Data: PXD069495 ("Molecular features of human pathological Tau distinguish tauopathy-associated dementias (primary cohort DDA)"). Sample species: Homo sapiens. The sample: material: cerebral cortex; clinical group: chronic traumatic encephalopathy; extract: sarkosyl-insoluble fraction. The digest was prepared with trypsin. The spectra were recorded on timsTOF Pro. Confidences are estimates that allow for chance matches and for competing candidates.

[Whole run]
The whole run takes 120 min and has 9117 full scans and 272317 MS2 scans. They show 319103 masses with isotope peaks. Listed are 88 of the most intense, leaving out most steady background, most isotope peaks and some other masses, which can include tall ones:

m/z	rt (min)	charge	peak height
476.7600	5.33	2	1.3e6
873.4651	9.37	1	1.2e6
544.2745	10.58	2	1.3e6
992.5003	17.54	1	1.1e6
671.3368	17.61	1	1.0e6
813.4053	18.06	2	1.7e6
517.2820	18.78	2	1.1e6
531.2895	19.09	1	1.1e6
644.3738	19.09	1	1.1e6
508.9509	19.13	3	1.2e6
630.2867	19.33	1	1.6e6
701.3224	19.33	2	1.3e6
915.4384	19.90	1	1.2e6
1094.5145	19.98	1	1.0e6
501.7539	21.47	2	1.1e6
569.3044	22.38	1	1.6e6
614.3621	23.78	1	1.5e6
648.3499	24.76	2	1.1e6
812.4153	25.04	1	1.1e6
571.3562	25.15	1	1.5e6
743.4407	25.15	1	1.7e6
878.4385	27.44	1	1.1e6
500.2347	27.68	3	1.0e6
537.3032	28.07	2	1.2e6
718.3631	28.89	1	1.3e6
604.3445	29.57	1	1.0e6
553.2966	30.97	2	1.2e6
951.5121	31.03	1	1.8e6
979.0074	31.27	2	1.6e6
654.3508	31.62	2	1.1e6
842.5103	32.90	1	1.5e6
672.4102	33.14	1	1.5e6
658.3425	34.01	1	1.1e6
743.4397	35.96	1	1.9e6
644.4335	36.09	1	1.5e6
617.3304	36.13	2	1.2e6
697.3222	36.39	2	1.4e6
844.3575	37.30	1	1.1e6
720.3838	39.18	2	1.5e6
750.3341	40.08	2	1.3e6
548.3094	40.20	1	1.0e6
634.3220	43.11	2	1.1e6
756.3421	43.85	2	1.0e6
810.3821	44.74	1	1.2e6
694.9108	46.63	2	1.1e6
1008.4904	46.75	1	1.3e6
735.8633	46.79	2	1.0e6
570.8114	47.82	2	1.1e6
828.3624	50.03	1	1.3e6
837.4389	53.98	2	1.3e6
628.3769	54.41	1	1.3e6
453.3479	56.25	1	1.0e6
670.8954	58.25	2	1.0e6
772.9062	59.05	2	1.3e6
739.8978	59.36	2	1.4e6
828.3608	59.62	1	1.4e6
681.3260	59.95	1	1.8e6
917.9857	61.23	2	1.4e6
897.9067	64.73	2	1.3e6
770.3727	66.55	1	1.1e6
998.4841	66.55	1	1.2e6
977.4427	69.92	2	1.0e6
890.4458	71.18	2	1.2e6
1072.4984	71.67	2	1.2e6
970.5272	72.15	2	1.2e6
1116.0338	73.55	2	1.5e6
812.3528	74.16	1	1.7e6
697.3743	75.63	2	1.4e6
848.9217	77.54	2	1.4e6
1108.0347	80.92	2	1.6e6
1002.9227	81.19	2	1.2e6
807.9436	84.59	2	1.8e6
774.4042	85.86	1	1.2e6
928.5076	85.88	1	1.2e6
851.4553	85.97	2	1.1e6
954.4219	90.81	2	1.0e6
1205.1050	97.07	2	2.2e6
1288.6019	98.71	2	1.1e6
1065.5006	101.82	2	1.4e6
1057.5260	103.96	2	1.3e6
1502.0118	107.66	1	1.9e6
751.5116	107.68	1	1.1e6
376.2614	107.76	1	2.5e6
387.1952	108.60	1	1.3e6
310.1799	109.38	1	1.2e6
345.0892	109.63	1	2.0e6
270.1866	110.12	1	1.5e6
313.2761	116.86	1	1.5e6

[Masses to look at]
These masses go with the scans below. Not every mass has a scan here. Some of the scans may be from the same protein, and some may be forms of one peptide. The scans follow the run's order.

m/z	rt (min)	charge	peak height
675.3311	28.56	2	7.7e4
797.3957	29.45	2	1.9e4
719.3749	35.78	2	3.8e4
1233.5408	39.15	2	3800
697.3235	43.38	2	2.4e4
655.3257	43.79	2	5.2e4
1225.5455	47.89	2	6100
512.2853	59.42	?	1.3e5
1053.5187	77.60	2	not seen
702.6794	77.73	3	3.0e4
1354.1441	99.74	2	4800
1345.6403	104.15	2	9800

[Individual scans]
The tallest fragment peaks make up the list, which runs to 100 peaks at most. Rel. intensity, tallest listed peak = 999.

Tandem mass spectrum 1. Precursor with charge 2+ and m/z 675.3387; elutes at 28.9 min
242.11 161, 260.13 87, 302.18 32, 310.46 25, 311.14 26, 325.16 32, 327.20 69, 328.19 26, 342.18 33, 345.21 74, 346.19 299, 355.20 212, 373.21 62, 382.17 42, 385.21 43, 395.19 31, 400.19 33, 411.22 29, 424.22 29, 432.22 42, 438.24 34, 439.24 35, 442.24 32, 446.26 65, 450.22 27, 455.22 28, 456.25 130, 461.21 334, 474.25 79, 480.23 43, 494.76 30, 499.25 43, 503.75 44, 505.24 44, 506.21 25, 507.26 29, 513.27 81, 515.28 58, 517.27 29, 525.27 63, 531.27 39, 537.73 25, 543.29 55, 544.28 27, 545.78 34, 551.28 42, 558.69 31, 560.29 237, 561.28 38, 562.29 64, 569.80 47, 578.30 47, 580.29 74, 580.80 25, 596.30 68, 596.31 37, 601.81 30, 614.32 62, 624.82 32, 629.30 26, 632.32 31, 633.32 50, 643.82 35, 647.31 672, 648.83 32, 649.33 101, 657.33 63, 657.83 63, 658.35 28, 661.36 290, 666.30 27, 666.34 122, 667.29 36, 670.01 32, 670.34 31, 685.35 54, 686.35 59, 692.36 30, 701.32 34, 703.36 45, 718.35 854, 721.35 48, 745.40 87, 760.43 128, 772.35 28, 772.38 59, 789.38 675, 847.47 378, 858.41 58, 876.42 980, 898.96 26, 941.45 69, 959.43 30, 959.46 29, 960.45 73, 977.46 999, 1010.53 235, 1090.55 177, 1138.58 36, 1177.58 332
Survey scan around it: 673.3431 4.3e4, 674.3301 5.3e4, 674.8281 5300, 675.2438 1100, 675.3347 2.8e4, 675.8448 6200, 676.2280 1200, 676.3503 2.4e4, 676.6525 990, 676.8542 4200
Fragment matches:
ion	m/z
y3+	346.19
y4+	461.21
y6+	647.31
y7+	718.35
y8+	789.38
y8++	395.19
y9+	876.42
y10+	977.46
y11+	1090.55
y11++	545.78
y12+	1177.58
y13++	624.82
b3+	260.13
b4+	373.21
b5+	474.25
b6+	561.28
b7+	632.32
b8+	703.36
y6-H2O+	629.30
y7-NH3+	701.32
y8-NH3+	772.35
y9-H2O+	858.41
y10-H2O+	959.46
y10-NH3+	960.45
y10-H2O++	480.23
y12-H2O++	580.29
b3-H2O+	242.11
b4-H2O+	355.20
b5-H2O+	456.25
b6-H2O+	543.29
b7-H2O+	614.32
b8-H2O+	685.35
b9-H2O+	772.38
a4+	345.21
a5+	446.26
precursor-H2O++	666.34
Plausible peptides:
* TASLTSAASVDGNR (firm, 99%)

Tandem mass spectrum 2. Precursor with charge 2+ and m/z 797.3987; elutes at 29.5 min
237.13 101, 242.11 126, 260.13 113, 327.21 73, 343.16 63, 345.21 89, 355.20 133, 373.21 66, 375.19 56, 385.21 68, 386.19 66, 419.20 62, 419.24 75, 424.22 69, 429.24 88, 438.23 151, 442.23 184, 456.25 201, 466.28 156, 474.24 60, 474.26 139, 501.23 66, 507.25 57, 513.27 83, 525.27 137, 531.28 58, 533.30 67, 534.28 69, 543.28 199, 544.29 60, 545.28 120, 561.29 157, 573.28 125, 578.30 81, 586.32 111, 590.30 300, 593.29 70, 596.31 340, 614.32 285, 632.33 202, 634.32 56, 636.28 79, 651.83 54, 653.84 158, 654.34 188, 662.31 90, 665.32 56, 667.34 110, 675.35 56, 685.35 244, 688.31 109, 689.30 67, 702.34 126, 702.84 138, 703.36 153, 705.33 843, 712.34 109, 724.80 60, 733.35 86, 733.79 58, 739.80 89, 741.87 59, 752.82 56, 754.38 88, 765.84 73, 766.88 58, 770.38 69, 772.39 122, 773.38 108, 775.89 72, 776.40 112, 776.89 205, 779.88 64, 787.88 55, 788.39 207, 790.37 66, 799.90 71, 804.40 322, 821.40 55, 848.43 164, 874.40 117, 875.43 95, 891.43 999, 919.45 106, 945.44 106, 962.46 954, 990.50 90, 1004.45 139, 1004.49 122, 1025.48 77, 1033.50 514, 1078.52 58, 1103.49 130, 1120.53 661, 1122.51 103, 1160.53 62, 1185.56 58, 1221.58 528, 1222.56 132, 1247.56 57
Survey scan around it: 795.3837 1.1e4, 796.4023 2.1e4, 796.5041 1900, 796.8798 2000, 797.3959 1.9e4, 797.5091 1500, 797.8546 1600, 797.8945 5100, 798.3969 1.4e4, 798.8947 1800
Against scan 1, the neutral mass is about 244.12 Da heavier. Recurring here: that scan's b3+, b4+, b6+, b7+ and b8+. Shifted by that mass: that scan's y3+ to 590.30 (y5+ here), y4+ to 705.33 (y6+ here), y6+ to 891.43 (y8+ here), y7+ to 962.46 (y9+ here), y8+ to 1033.50 (y10+ here).
Fragment matches:
ion	m/z
y3+	419.24
y5+	590.30
y6+	705.33
y7+	804.40
y8+	891.43
y9+	962.46
y10+	1033.50
y11+	1120.53
y12+	1221.58
b3+	260.13
b4+	373.21
b5+	474.26
b6+	561.29
b7+	632.33
b8+	703.36
b11+	1004.49
y5-NH3+	573.28
y6-NH3+	688.31
y8-NH3+	874.40
y9-NH3+	945.44
y11-NH3+	1103.49
y14-H2O++	702.34
y14-NH3++	702.84
b3-H2O+	242.11
b4-H2O+	355.20
b5-H2O+	456.25
b6-H2O+	543.28
b7-H2O+	614.32
b8-H2O+	685.35
b9-H2O+	772.39
a4+	345.21
precursor-H2O++	788.39
Plausible peptides:
* TASLTSAASVDGNR(cit)SR (tentative, 60%)
* TASLTSAASVDGNRSR(cit) (speculative, 30%)
The fragments leave the site open.

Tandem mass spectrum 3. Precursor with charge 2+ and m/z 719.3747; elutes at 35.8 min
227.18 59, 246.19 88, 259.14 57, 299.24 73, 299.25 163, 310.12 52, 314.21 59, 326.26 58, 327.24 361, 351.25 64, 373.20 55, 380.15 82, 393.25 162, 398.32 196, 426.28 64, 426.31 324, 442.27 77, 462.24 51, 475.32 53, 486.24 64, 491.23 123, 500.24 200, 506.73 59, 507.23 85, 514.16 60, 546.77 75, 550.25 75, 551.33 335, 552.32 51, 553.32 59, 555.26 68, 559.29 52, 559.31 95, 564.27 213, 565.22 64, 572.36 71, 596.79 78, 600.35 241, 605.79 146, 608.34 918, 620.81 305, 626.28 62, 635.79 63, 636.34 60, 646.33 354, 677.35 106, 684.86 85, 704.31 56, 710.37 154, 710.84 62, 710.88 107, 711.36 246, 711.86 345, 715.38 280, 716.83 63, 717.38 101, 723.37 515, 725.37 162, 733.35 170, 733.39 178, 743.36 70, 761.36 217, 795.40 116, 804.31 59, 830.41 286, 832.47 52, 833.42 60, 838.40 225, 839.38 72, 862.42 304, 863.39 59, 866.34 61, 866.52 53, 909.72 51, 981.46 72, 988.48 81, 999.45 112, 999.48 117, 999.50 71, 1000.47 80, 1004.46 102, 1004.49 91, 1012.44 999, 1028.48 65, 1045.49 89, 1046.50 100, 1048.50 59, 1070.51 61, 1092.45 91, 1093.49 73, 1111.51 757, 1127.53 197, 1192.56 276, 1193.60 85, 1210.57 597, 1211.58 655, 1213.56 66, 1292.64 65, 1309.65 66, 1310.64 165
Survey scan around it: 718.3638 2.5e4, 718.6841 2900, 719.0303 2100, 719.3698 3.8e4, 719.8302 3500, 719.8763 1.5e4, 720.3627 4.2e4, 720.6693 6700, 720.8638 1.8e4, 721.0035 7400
Fragment matches:
ion	m/z
y2+	246.19
y3+	393.25
y6+	608.34
y7+	723.37
y8+	838.40
y9+	1012.44
y9++	506.73
y10+	1111.51
y11+	1210.57
y11++	605.79
y12+	1309.65
b3+	327.24
b4+	426.31
b5+	600.35
b6+	715.38
b7+	830.41
b9+	988.48
b10+	1045.49
b11+	1192.56
b11++	596.79
b12++	646.33
y10-H2O+	1093.49
y12-NH3+	1292.64
b10-NH3+	1028.48
a3+	299.24
a4+	398.32
precursor-H2O++	710.37
y11+ isotope	1211.58
Plausible peptides:
* KVVVC(pam)DN(deam)GTGFVK (firm, 99%)

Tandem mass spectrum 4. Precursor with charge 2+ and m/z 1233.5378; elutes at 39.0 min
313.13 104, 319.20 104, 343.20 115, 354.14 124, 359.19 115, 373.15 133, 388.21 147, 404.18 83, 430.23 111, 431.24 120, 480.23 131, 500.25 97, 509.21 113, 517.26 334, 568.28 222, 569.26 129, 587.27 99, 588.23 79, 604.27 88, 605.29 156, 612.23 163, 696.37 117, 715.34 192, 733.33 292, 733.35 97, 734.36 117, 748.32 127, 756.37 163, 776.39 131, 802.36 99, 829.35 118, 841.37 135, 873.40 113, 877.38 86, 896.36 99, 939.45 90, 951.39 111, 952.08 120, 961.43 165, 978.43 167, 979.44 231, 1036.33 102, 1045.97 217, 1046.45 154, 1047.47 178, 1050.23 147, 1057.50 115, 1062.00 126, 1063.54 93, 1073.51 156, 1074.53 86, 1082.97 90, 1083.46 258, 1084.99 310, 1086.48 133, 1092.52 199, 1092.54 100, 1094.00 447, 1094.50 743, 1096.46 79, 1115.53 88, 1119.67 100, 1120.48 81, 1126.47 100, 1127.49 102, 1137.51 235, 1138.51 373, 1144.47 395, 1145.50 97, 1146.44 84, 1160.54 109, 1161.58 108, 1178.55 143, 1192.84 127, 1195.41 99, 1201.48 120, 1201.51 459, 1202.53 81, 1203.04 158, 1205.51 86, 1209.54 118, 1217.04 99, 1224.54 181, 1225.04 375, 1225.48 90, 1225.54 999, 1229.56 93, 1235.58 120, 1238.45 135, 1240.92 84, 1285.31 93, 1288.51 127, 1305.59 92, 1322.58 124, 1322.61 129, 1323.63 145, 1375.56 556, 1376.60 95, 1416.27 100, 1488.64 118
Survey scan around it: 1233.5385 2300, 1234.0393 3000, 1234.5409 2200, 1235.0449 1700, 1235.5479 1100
Fragment matches:
ion	m/z
y10+	1144.47
y11+	1201.51
y12+	1288.51
y13+	1375.56
y14+	1488.64
y21++	1082.97
y22++	1126.47
b4+	430.23
b5+	517.26
b7+	733.33
b9+	877.38
b10+	978.43
b12+	1178.55
b14+	1322.61
b22++	1094.00
b23++	1137.51
y7-CH4SO+	829.35
b6-NH3+	587.27
b8-H2O+	802.36
b11-H2O+	1073.51
b12-H2O+	1160.54
b14-NH3+	1305.59
b22-H2O++	1084.99
precursor-H2O++	1224.54
precursor-NH3++	1225.04
SGTL internal	359.19
b22++ isotope	1094.50
precursor-NH3++ isotope	1225.54
Plausible peptides:
* TLSQSSESGTLSSGPPGHTM(ox)EVSC(pam) (firm, 99%)

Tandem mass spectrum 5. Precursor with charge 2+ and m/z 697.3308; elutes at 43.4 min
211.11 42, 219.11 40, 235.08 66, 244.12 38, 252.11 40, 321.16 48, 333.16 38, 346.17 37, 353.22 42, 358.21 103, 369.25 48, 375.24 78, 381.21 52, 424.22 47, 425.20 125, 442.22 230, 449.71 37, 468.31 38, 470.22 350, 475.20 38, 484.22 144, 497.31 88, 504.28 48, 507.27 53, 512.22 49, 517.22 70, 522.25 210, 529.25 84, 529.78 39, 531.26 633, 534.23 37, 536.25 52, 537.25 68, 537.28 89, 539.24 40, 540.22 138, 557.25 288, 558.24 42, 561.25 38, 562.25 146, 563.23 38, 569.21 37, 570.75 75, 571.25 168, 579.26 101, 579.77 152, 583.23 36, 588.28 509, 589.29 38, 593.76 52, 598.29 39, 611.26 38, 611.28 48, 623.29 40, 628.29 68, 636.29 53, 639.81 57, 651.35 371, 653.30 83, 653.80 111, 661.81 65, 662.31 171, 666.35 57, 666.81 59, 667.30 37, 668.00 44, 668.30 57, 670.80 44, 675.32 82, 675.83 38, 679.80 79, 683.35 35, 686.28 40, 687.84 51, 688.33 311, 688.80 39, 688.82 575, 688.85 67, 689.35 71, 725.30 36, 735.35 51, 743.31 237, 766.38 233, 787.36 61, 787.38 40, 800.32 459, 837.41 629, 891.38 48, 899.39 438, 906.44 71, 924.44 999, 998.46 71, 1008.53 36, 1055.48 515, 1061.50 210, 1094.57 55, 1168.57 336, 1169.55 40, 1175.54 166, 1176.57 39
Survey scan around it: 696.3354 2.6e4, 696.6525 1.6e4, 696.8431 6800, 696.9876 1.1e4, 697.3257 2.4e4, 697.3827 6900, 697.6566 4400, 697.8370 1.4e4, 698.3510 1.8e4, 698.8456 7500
Fragment matches:
ion	m/z
y3+	375.24
y4+	504.28
y5+	651.35
y6+	766.38
y7+	837.41
y8+	924.44
y9+	1061.50
y9++	531.26
y10+	1175.54
y10++	588.28
y11++	661.81
b2+	219.11
b3+	333.16
b4+	470.22
b5+	557.25
b6+	628.29
b7+	743.31
y3-NH3+	358.21
y8-H2O+	906.44
y9-H2O++	522.25
y10-H2O++	579.26
y10-NH3++	579.77
y11-NH3++	653.30
b5-H2O+	539.24
b5-NH3+	540.22
b6-NH3+	611.26
b7-H2O+	725.30
a4+	442.22
a5+	529.25
precursor-H2O++	688.33
precursor-NH3++	688.82
NH internal	252.11
Plausible peptides:
* AFNHSADFETVR (firm, 99%)

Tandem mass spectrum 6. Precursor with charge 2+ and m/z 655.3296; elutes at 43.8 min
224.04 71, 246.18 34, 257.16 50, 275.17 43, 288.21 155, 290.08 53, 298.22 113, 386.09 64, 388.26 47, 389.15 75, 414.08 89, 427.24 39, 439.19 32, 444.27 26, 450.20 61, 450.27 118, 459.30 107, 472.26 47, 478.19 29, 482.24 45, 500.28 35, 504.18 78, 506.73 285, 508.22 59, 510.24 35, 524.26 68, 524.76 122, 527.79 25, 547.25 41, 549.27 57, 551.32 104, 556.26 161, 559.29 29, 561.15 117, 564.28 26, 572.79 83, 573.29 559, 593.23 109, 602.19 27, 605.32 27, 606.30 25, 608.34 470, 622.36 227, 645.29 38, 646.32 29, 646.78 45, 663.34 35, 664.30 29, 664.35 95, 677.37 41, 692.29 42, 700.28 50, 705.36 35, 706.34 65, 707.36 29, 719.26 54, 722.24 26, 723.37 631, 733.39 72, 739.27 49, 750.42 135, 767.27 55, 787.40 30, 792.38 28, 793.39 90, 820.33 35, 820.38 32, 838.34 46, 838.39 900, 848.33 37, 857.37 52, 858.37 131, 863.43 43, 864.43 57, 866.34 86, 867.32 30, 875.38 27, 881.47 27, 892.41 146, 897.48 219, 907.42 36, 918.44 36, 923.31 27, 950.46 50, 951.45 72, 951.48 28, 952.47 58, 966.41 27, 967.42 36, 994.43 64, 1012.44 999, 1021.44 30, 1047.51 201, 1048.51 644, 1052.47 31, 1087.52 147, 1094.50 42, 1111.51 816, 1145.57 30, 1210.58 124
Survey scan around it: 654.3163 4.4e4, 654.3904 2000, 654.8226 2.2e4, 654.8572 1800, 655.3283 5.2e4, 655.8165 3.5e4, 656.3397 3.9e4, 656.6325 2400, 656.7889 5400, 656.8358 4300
Relative to scan 3, this peptide measures about 128.09 Da lighter. The peaks in common include scan 3's y2+, y6+, y7+, y8+, y9+, y9++, y10+ and y11+. Moved by the same mass: scan 3's b4+ to 298.22 (b3+ here), b5+ to 472.26 (b4+ here).
Fragment matches:
ion	m/z
y2+	246.18
y4+	450.27
y5+	551.32
y6+	608.34
y7+	723.37
y8+	838.39
y9+	1012.44
y9++	506.73
y10+	1111.51
y10++	556.26
y11+	1210.58
b3+	298.22
b4+	472.26
y7-H2O+	705.36
y7-NH3+	706.34
y8-H2O+	820.38
y9-H2O+	994.43
y10-NH3+	1094.50
y10-H2O++	547.25
a4+	444.27
precursor-H2O++	646.32
C(pam)D internal	290.08
VC(pam)D internal	389.15
VC(pam)DN(deam) internal	504.18
Plausible peptides:
* VVVC(pam)DN(deam)GTGFVK (firm, 99%)

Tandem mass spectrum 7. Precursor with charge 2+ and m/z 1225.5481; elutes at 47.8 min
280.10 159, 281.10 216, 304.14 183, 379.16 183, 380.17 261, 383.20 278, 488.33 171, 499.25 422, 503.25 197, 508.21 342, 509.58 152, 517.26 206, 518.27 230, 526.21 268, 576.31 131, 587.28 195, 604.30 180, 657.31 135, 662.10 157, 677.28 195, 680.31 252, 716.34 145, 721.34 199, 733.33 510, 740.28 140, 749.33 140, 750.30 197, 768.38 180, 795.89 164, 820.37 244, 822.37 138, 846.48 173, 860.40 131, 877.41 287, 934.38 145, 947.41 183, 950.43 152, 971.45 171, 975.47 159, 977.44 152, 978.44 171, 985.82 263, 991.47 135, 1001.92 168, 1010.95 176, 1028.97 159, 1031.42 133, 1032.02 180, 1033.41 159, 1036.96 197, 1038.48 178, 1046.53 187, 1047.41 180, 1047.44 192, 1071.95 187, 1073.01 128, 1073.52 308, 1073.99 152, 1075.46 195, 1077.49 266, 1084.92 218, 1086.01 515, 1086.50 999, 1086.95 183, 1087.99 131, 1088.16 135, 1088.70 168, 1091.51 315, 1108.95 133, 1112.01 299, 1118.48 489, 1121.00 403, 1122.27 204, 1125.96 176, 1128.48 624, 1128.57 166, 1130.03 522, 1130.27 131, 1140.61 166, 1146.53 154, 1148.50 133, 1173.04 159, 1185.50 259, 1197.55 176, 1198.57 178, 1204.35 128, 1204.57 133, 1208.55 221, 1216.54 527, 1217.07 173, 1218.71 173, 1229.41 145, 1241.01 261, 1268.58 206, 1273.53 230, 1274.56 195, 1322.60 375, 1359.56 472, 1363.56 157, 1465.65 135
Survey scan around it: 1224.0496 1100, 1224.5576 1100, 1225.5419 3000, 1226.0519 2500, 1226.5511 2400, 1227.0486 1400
Relative to scan 4, the neutral mass is about 15.98 Da lighter. Shared peaks include scan 4's b5+, b7+, b10+ and b14+. Moved by the same mass, divided by the ion's charge: scan 4's b22++ to 1086.01, y10+ to 1128.48, y11+ to 1185.50, y13+ to 1359.56, y22++ to 1118.48.
Fragment matches:
ion	m/z
y2+	280.10
y3+	379.16
y4+	508.21
y6+	740.28
y8+	934.38
y9+	1031.42
y10+	1128.48
y11+	1185.50
y13+	1359.56
y20++	1010.95
y22++	1118.48
b5+	517.26
b6+	604.30
b7+	733.33
b8+	820.37
b10+	978.44
b11+	1091.51
b14+	1322.60
b22++	1086.01
y20-H2O++	1001.92
b5-H2O+	499.25
b11-H2O+	1073.52
b22-NH3++	1077.49
b23-NH3++	1121.00
precursor-H2O++	1216.54
Plausible peptides:
* TLSQSSESGTLSSGPPGHTMEVSC(pam) (firm, 99%)

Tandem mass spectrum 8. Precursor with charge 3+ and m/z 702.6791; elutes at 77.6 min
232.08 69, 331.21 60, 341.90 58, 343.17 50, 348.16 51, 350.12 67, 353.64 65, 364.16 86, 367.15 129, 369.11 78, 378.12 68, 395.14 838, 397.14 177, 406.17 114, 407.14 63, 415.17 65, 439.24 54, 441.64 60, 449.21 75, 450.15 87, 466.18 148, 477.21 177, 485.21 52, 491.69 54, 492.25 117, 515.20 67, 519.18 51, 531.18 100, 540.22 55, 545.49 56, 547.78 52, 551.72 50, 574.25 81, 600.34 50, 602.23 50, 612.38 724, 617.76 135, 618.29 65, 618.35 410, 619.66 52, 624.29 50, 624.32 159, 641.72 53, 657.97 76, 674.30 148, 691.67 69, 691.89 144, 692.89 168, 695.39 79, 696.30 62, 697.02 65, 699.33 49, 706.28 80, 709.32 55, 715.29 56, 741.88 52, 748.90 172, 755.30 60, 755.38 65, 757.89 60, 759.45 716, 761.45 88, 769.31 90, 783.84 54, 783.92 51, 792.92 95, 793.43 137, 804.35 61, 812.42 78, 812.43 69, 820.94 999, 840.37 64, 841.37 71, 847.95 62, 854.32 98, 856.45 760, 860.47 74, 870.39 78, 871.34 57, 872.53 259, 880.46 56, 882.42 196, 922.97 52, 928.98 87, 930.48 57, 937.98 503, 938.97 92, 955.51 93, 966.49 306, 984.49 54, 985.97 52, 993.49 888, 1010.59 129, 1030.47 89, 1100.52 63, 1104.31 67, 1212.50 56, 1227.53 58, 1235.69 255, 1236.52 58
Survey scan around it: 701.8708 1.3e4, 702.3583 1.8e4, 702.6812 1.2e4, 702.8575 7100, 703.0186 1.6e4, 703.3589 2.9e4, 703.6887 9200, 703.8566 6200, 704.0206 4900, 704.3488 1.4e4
Fragment matches:
ion	m/z
y3+	331.21
y6+	612.38
y7+	759.45
y8+	872.53
y11+	1235.69
y11++	618.35
y12++	691.89
y13++	748.90
y15++	820.94
y16++	856.45
y17++	937.98
y18++	966.49
b2+	232.08
b3+	395.14
b4+	466.18
b8+	871.34
b11++	617.76
b12++	674.30
y15-NH3++	812.42
y16-NH3++	847.95
y17-H2O++	928.98
b8-NH3+	854.32
PEH internal	364.16
GSNF internal	406.17
PEHIF internal	624.32
Plausible peptides:
* C(pam)GYAGSNFPEHIFPALVGR (firm, 99%)

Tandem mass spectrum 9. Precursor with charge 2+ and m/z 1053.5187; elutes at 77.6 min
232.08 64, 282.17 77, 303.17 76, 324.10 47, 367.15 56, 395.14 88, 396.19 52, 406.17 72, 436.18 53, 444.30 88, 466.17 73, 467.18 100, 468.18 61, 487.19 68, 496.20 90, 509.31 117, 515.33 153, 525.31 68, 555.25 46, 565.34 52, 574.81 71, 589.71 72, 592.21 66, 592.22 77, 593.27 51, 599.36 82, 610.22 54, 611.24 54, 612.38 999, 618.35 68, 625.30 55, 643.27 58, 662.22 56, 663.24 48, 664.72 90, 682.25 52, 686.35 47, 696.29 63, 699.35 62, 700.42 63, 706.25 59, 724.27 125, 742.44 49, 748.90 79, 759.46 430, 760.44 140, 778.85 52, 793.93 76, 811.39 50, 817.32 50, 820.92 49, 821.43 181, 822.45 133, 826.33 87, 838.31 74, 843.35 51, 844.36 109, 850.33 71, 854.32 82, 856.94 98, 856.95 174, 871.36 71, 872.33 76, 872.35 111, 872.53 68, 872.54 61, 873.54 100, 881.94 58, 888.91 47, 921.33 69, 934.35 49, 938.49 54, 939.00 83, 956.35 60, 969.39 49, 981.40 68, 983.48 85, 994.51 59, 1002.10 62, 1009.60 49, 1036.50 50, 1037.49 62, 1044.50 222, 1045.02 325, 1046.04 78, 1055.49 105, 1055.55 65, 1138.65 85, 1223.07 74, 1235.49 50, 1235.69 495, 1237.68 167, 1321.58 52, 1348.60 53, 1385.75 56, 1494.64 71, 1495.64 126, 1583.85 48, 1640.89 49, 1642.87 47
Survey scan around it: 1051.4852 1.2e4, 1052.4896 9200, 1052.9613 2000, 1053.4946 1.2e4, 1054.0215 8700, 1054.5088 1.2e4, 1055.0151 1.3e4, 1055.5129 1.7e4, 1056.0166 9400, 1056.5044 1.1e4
Same neutral mass as scan 8, at another charge and at about the same time. The peaks in common include scan 8's b4+, y6+, y7+, y8+, y11+, y11++, y13++ and y15++.
Fragment matches:
ion	m/z
y4+	444.30
y5+	515.33
y6+	612.38
y7+	759.46
y8+	872.54
y9+	1009.60
y10+	1138.65
y11+	1235.69
y11++	618.35
y13++	748.90
y14+	1583.85
y15++	820.92
b3+	395.14
b4+	466.17
b6+	610.22
b7+	724.27
b13+	1494.64
b6-H2O+	592.22
b7-H2O+	706.25
b8-NH3+	854.32
a3+	367.15
precursor-H2O++	1044.50
precursor-NH3++	1045.02
b13+ isotope	1495.64
Plausible peptides:
* C(pam)GYAGSNFPEHIFPALVGR (firm, 99%)

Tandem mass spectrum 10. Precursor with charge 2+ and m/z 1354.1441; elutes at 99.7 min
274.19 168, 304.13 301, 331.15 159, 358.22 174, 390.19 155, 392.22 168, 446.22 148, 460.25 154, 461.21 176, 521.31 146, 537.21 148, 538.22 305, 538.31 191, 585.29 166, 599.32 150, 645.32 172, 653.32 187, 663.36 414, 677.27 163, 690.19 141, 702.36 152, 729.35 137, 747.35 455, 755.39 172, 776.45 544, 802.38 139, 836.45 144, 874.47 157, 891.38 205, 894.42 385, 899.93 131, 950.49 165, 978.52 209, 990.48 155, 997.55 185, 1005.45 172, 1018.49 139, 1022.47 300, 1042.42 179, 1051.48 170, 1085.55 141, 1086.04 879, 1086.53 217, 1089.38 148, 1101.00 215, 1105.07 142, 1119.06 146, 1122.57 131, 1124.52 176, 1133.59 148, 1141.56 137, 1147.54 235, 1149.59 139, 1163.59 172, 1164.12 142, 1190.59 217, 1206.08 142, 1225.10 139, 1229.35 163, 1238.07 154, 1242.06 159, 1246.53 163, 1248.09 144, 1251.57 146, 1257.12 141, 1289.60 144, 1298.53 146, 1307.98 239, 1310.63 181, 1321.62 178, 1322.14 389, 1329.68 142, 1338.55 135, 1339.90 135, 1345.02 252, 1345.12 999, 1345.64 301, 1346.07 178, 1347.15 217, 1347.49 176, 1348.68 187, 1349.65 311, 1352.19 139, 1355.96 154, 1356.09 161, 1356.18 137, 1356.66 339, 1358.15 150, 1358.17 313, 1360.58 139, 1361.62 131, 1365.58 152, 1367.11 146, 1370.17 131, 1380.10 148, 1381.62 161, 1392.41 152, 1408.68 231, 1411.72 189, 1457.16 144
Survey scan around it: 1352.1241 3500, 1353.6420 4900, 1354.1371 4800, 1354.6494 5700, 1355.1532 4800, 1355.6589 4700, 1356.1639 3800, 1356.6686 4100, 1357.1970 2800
Fragment matches:
ion	m/z
y5+	663.36
y6+	776.45
y11+	1408.68
y17++	1085.55
b4+	537.21
b6+	747.35
b7+	894.42
b8+	1022.47
b6-H2O+	729.35
b8-NH3+	1005.45
precursor-NH3++	1345.12
b4+ isotope	538.22
y17++ isotope	1086.04
Plausible peptides:
* SC(pam)FQPLFQFEDM(ox)QEIIQNFVR via the M+1 peak (tentative, 45%)

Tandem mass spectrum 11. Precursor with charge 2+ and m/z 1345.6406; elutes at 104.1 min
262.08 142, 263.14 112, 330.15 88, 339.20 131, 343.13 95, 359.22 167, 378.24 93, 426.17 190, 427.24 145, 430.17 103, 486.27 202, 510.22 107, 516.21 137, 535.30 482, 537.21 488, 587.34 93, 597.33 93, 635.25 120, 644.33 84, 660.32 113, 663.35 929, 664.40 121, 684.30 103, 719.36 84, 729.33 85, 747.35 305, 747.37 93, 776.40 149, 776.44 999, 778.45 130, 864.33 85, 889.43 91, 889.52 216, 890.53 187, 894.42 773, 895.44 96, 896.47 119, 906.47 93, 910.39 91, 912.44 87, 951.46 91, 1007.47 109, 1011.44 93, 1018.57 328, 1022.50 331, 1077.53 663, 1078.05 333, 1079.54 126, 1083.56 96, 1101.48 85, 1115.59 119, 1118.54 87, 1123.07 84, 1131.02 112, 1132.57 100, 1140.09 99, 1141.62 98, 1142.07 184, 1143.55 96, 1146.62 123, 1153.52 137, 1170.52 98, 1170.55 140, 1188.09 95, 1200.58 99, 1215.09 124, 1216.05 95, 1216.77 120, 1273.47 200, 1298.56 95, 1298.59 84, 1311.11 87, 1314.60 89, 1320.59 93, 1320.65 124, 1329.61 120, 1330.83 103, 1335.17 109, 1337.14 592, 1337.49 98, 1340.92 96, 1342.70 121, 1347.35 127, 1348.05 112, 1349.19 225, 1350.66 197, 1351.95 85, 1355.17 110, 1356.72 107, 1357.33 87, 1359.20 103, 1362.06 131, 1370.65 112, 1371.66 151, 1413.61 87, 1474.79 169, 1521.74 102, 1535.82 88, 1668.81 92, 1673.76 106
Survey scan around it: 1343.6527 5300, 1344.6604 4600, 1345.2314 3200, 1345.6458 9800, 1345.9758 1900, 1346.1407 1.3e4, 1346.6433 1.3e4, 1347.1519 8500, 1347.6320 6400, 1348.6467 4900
Fragment matches:
ion	m/z
y4+	535.30
y5+	663.35
y6+	776.44
y7+	889.52
y8+	1018.57
y9+	1146.62
y12+	1521.74
y13+	1668.81
y17++	1077.53
y19++	1215.09
b2+	262.08
b4+	537.21
b6+	747.35
b7+	894.42
b8+	1022.50
b10+	1298.59
b11+	1413.61
y18-H2O++	1132.57
b6-H2O+	729.33
a6+	719.36
precursor-NH3++	1337.14
QPL internal	339.20
FQPL internal	486.27
Plausible peptides:
* SC(pam)FQPLFQFEDMQEIIQNFVR (firm, 99%)

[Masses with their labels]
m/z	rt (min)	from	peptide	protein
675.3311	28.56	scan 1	TASLTSAASVDGNR	NDRG2
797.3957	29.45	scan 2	TASLTSAASVDGNR(cit)SR (site uncertain)	NDRG2
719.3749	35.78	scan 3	KVVVC(pam)DN(deam)GTGFVK	ACTR2
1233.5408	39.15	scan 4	TLSQSSESGTLSSGPPGHTM(ox)EVSC(pam)	NDRG2
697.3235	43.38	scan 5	AFNHSADFETVR	ACTR2
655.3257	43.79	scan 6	VVVC(pam)DN(deam)GTGFVK	ACTR2
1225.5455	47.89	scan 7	TLSQSSESGTLSSGPPGHTMEVSC(pam)	NDRG2
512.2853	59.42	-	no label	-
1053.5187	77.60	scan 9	C(pam)GYAGSNFPEHIFPALVGR	ACTR2
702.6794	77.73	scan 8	C(pam)GYAGSNFPEHIFPALVGR	ACTR2
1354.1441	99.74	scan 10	SC(pam)FQPLFQFEDM(ox)QEIIQNFVR via the M+1 peak (only a guess)	NDRG2, if the peptide is right
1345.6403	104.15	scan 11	SC(pam)FQPLFQFEDMQEIIQNFVR	NDRG2

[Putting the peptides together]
- Scans 1, 2, 4, 7 and 11: 4 peptides of Protein NDRG2 (NDRG2, Q9UN36). These scans cover residues 77-97, 330-345 and 348-371 of its 371 residues. Scan 10 may belong here too.
- Scans 3, 5, 6, 8 and 9: 4 peptides of Actin-related protein 2 (ACTR2, P61160). These scans cover residues 7-38 and 203-214 of its 394 residues.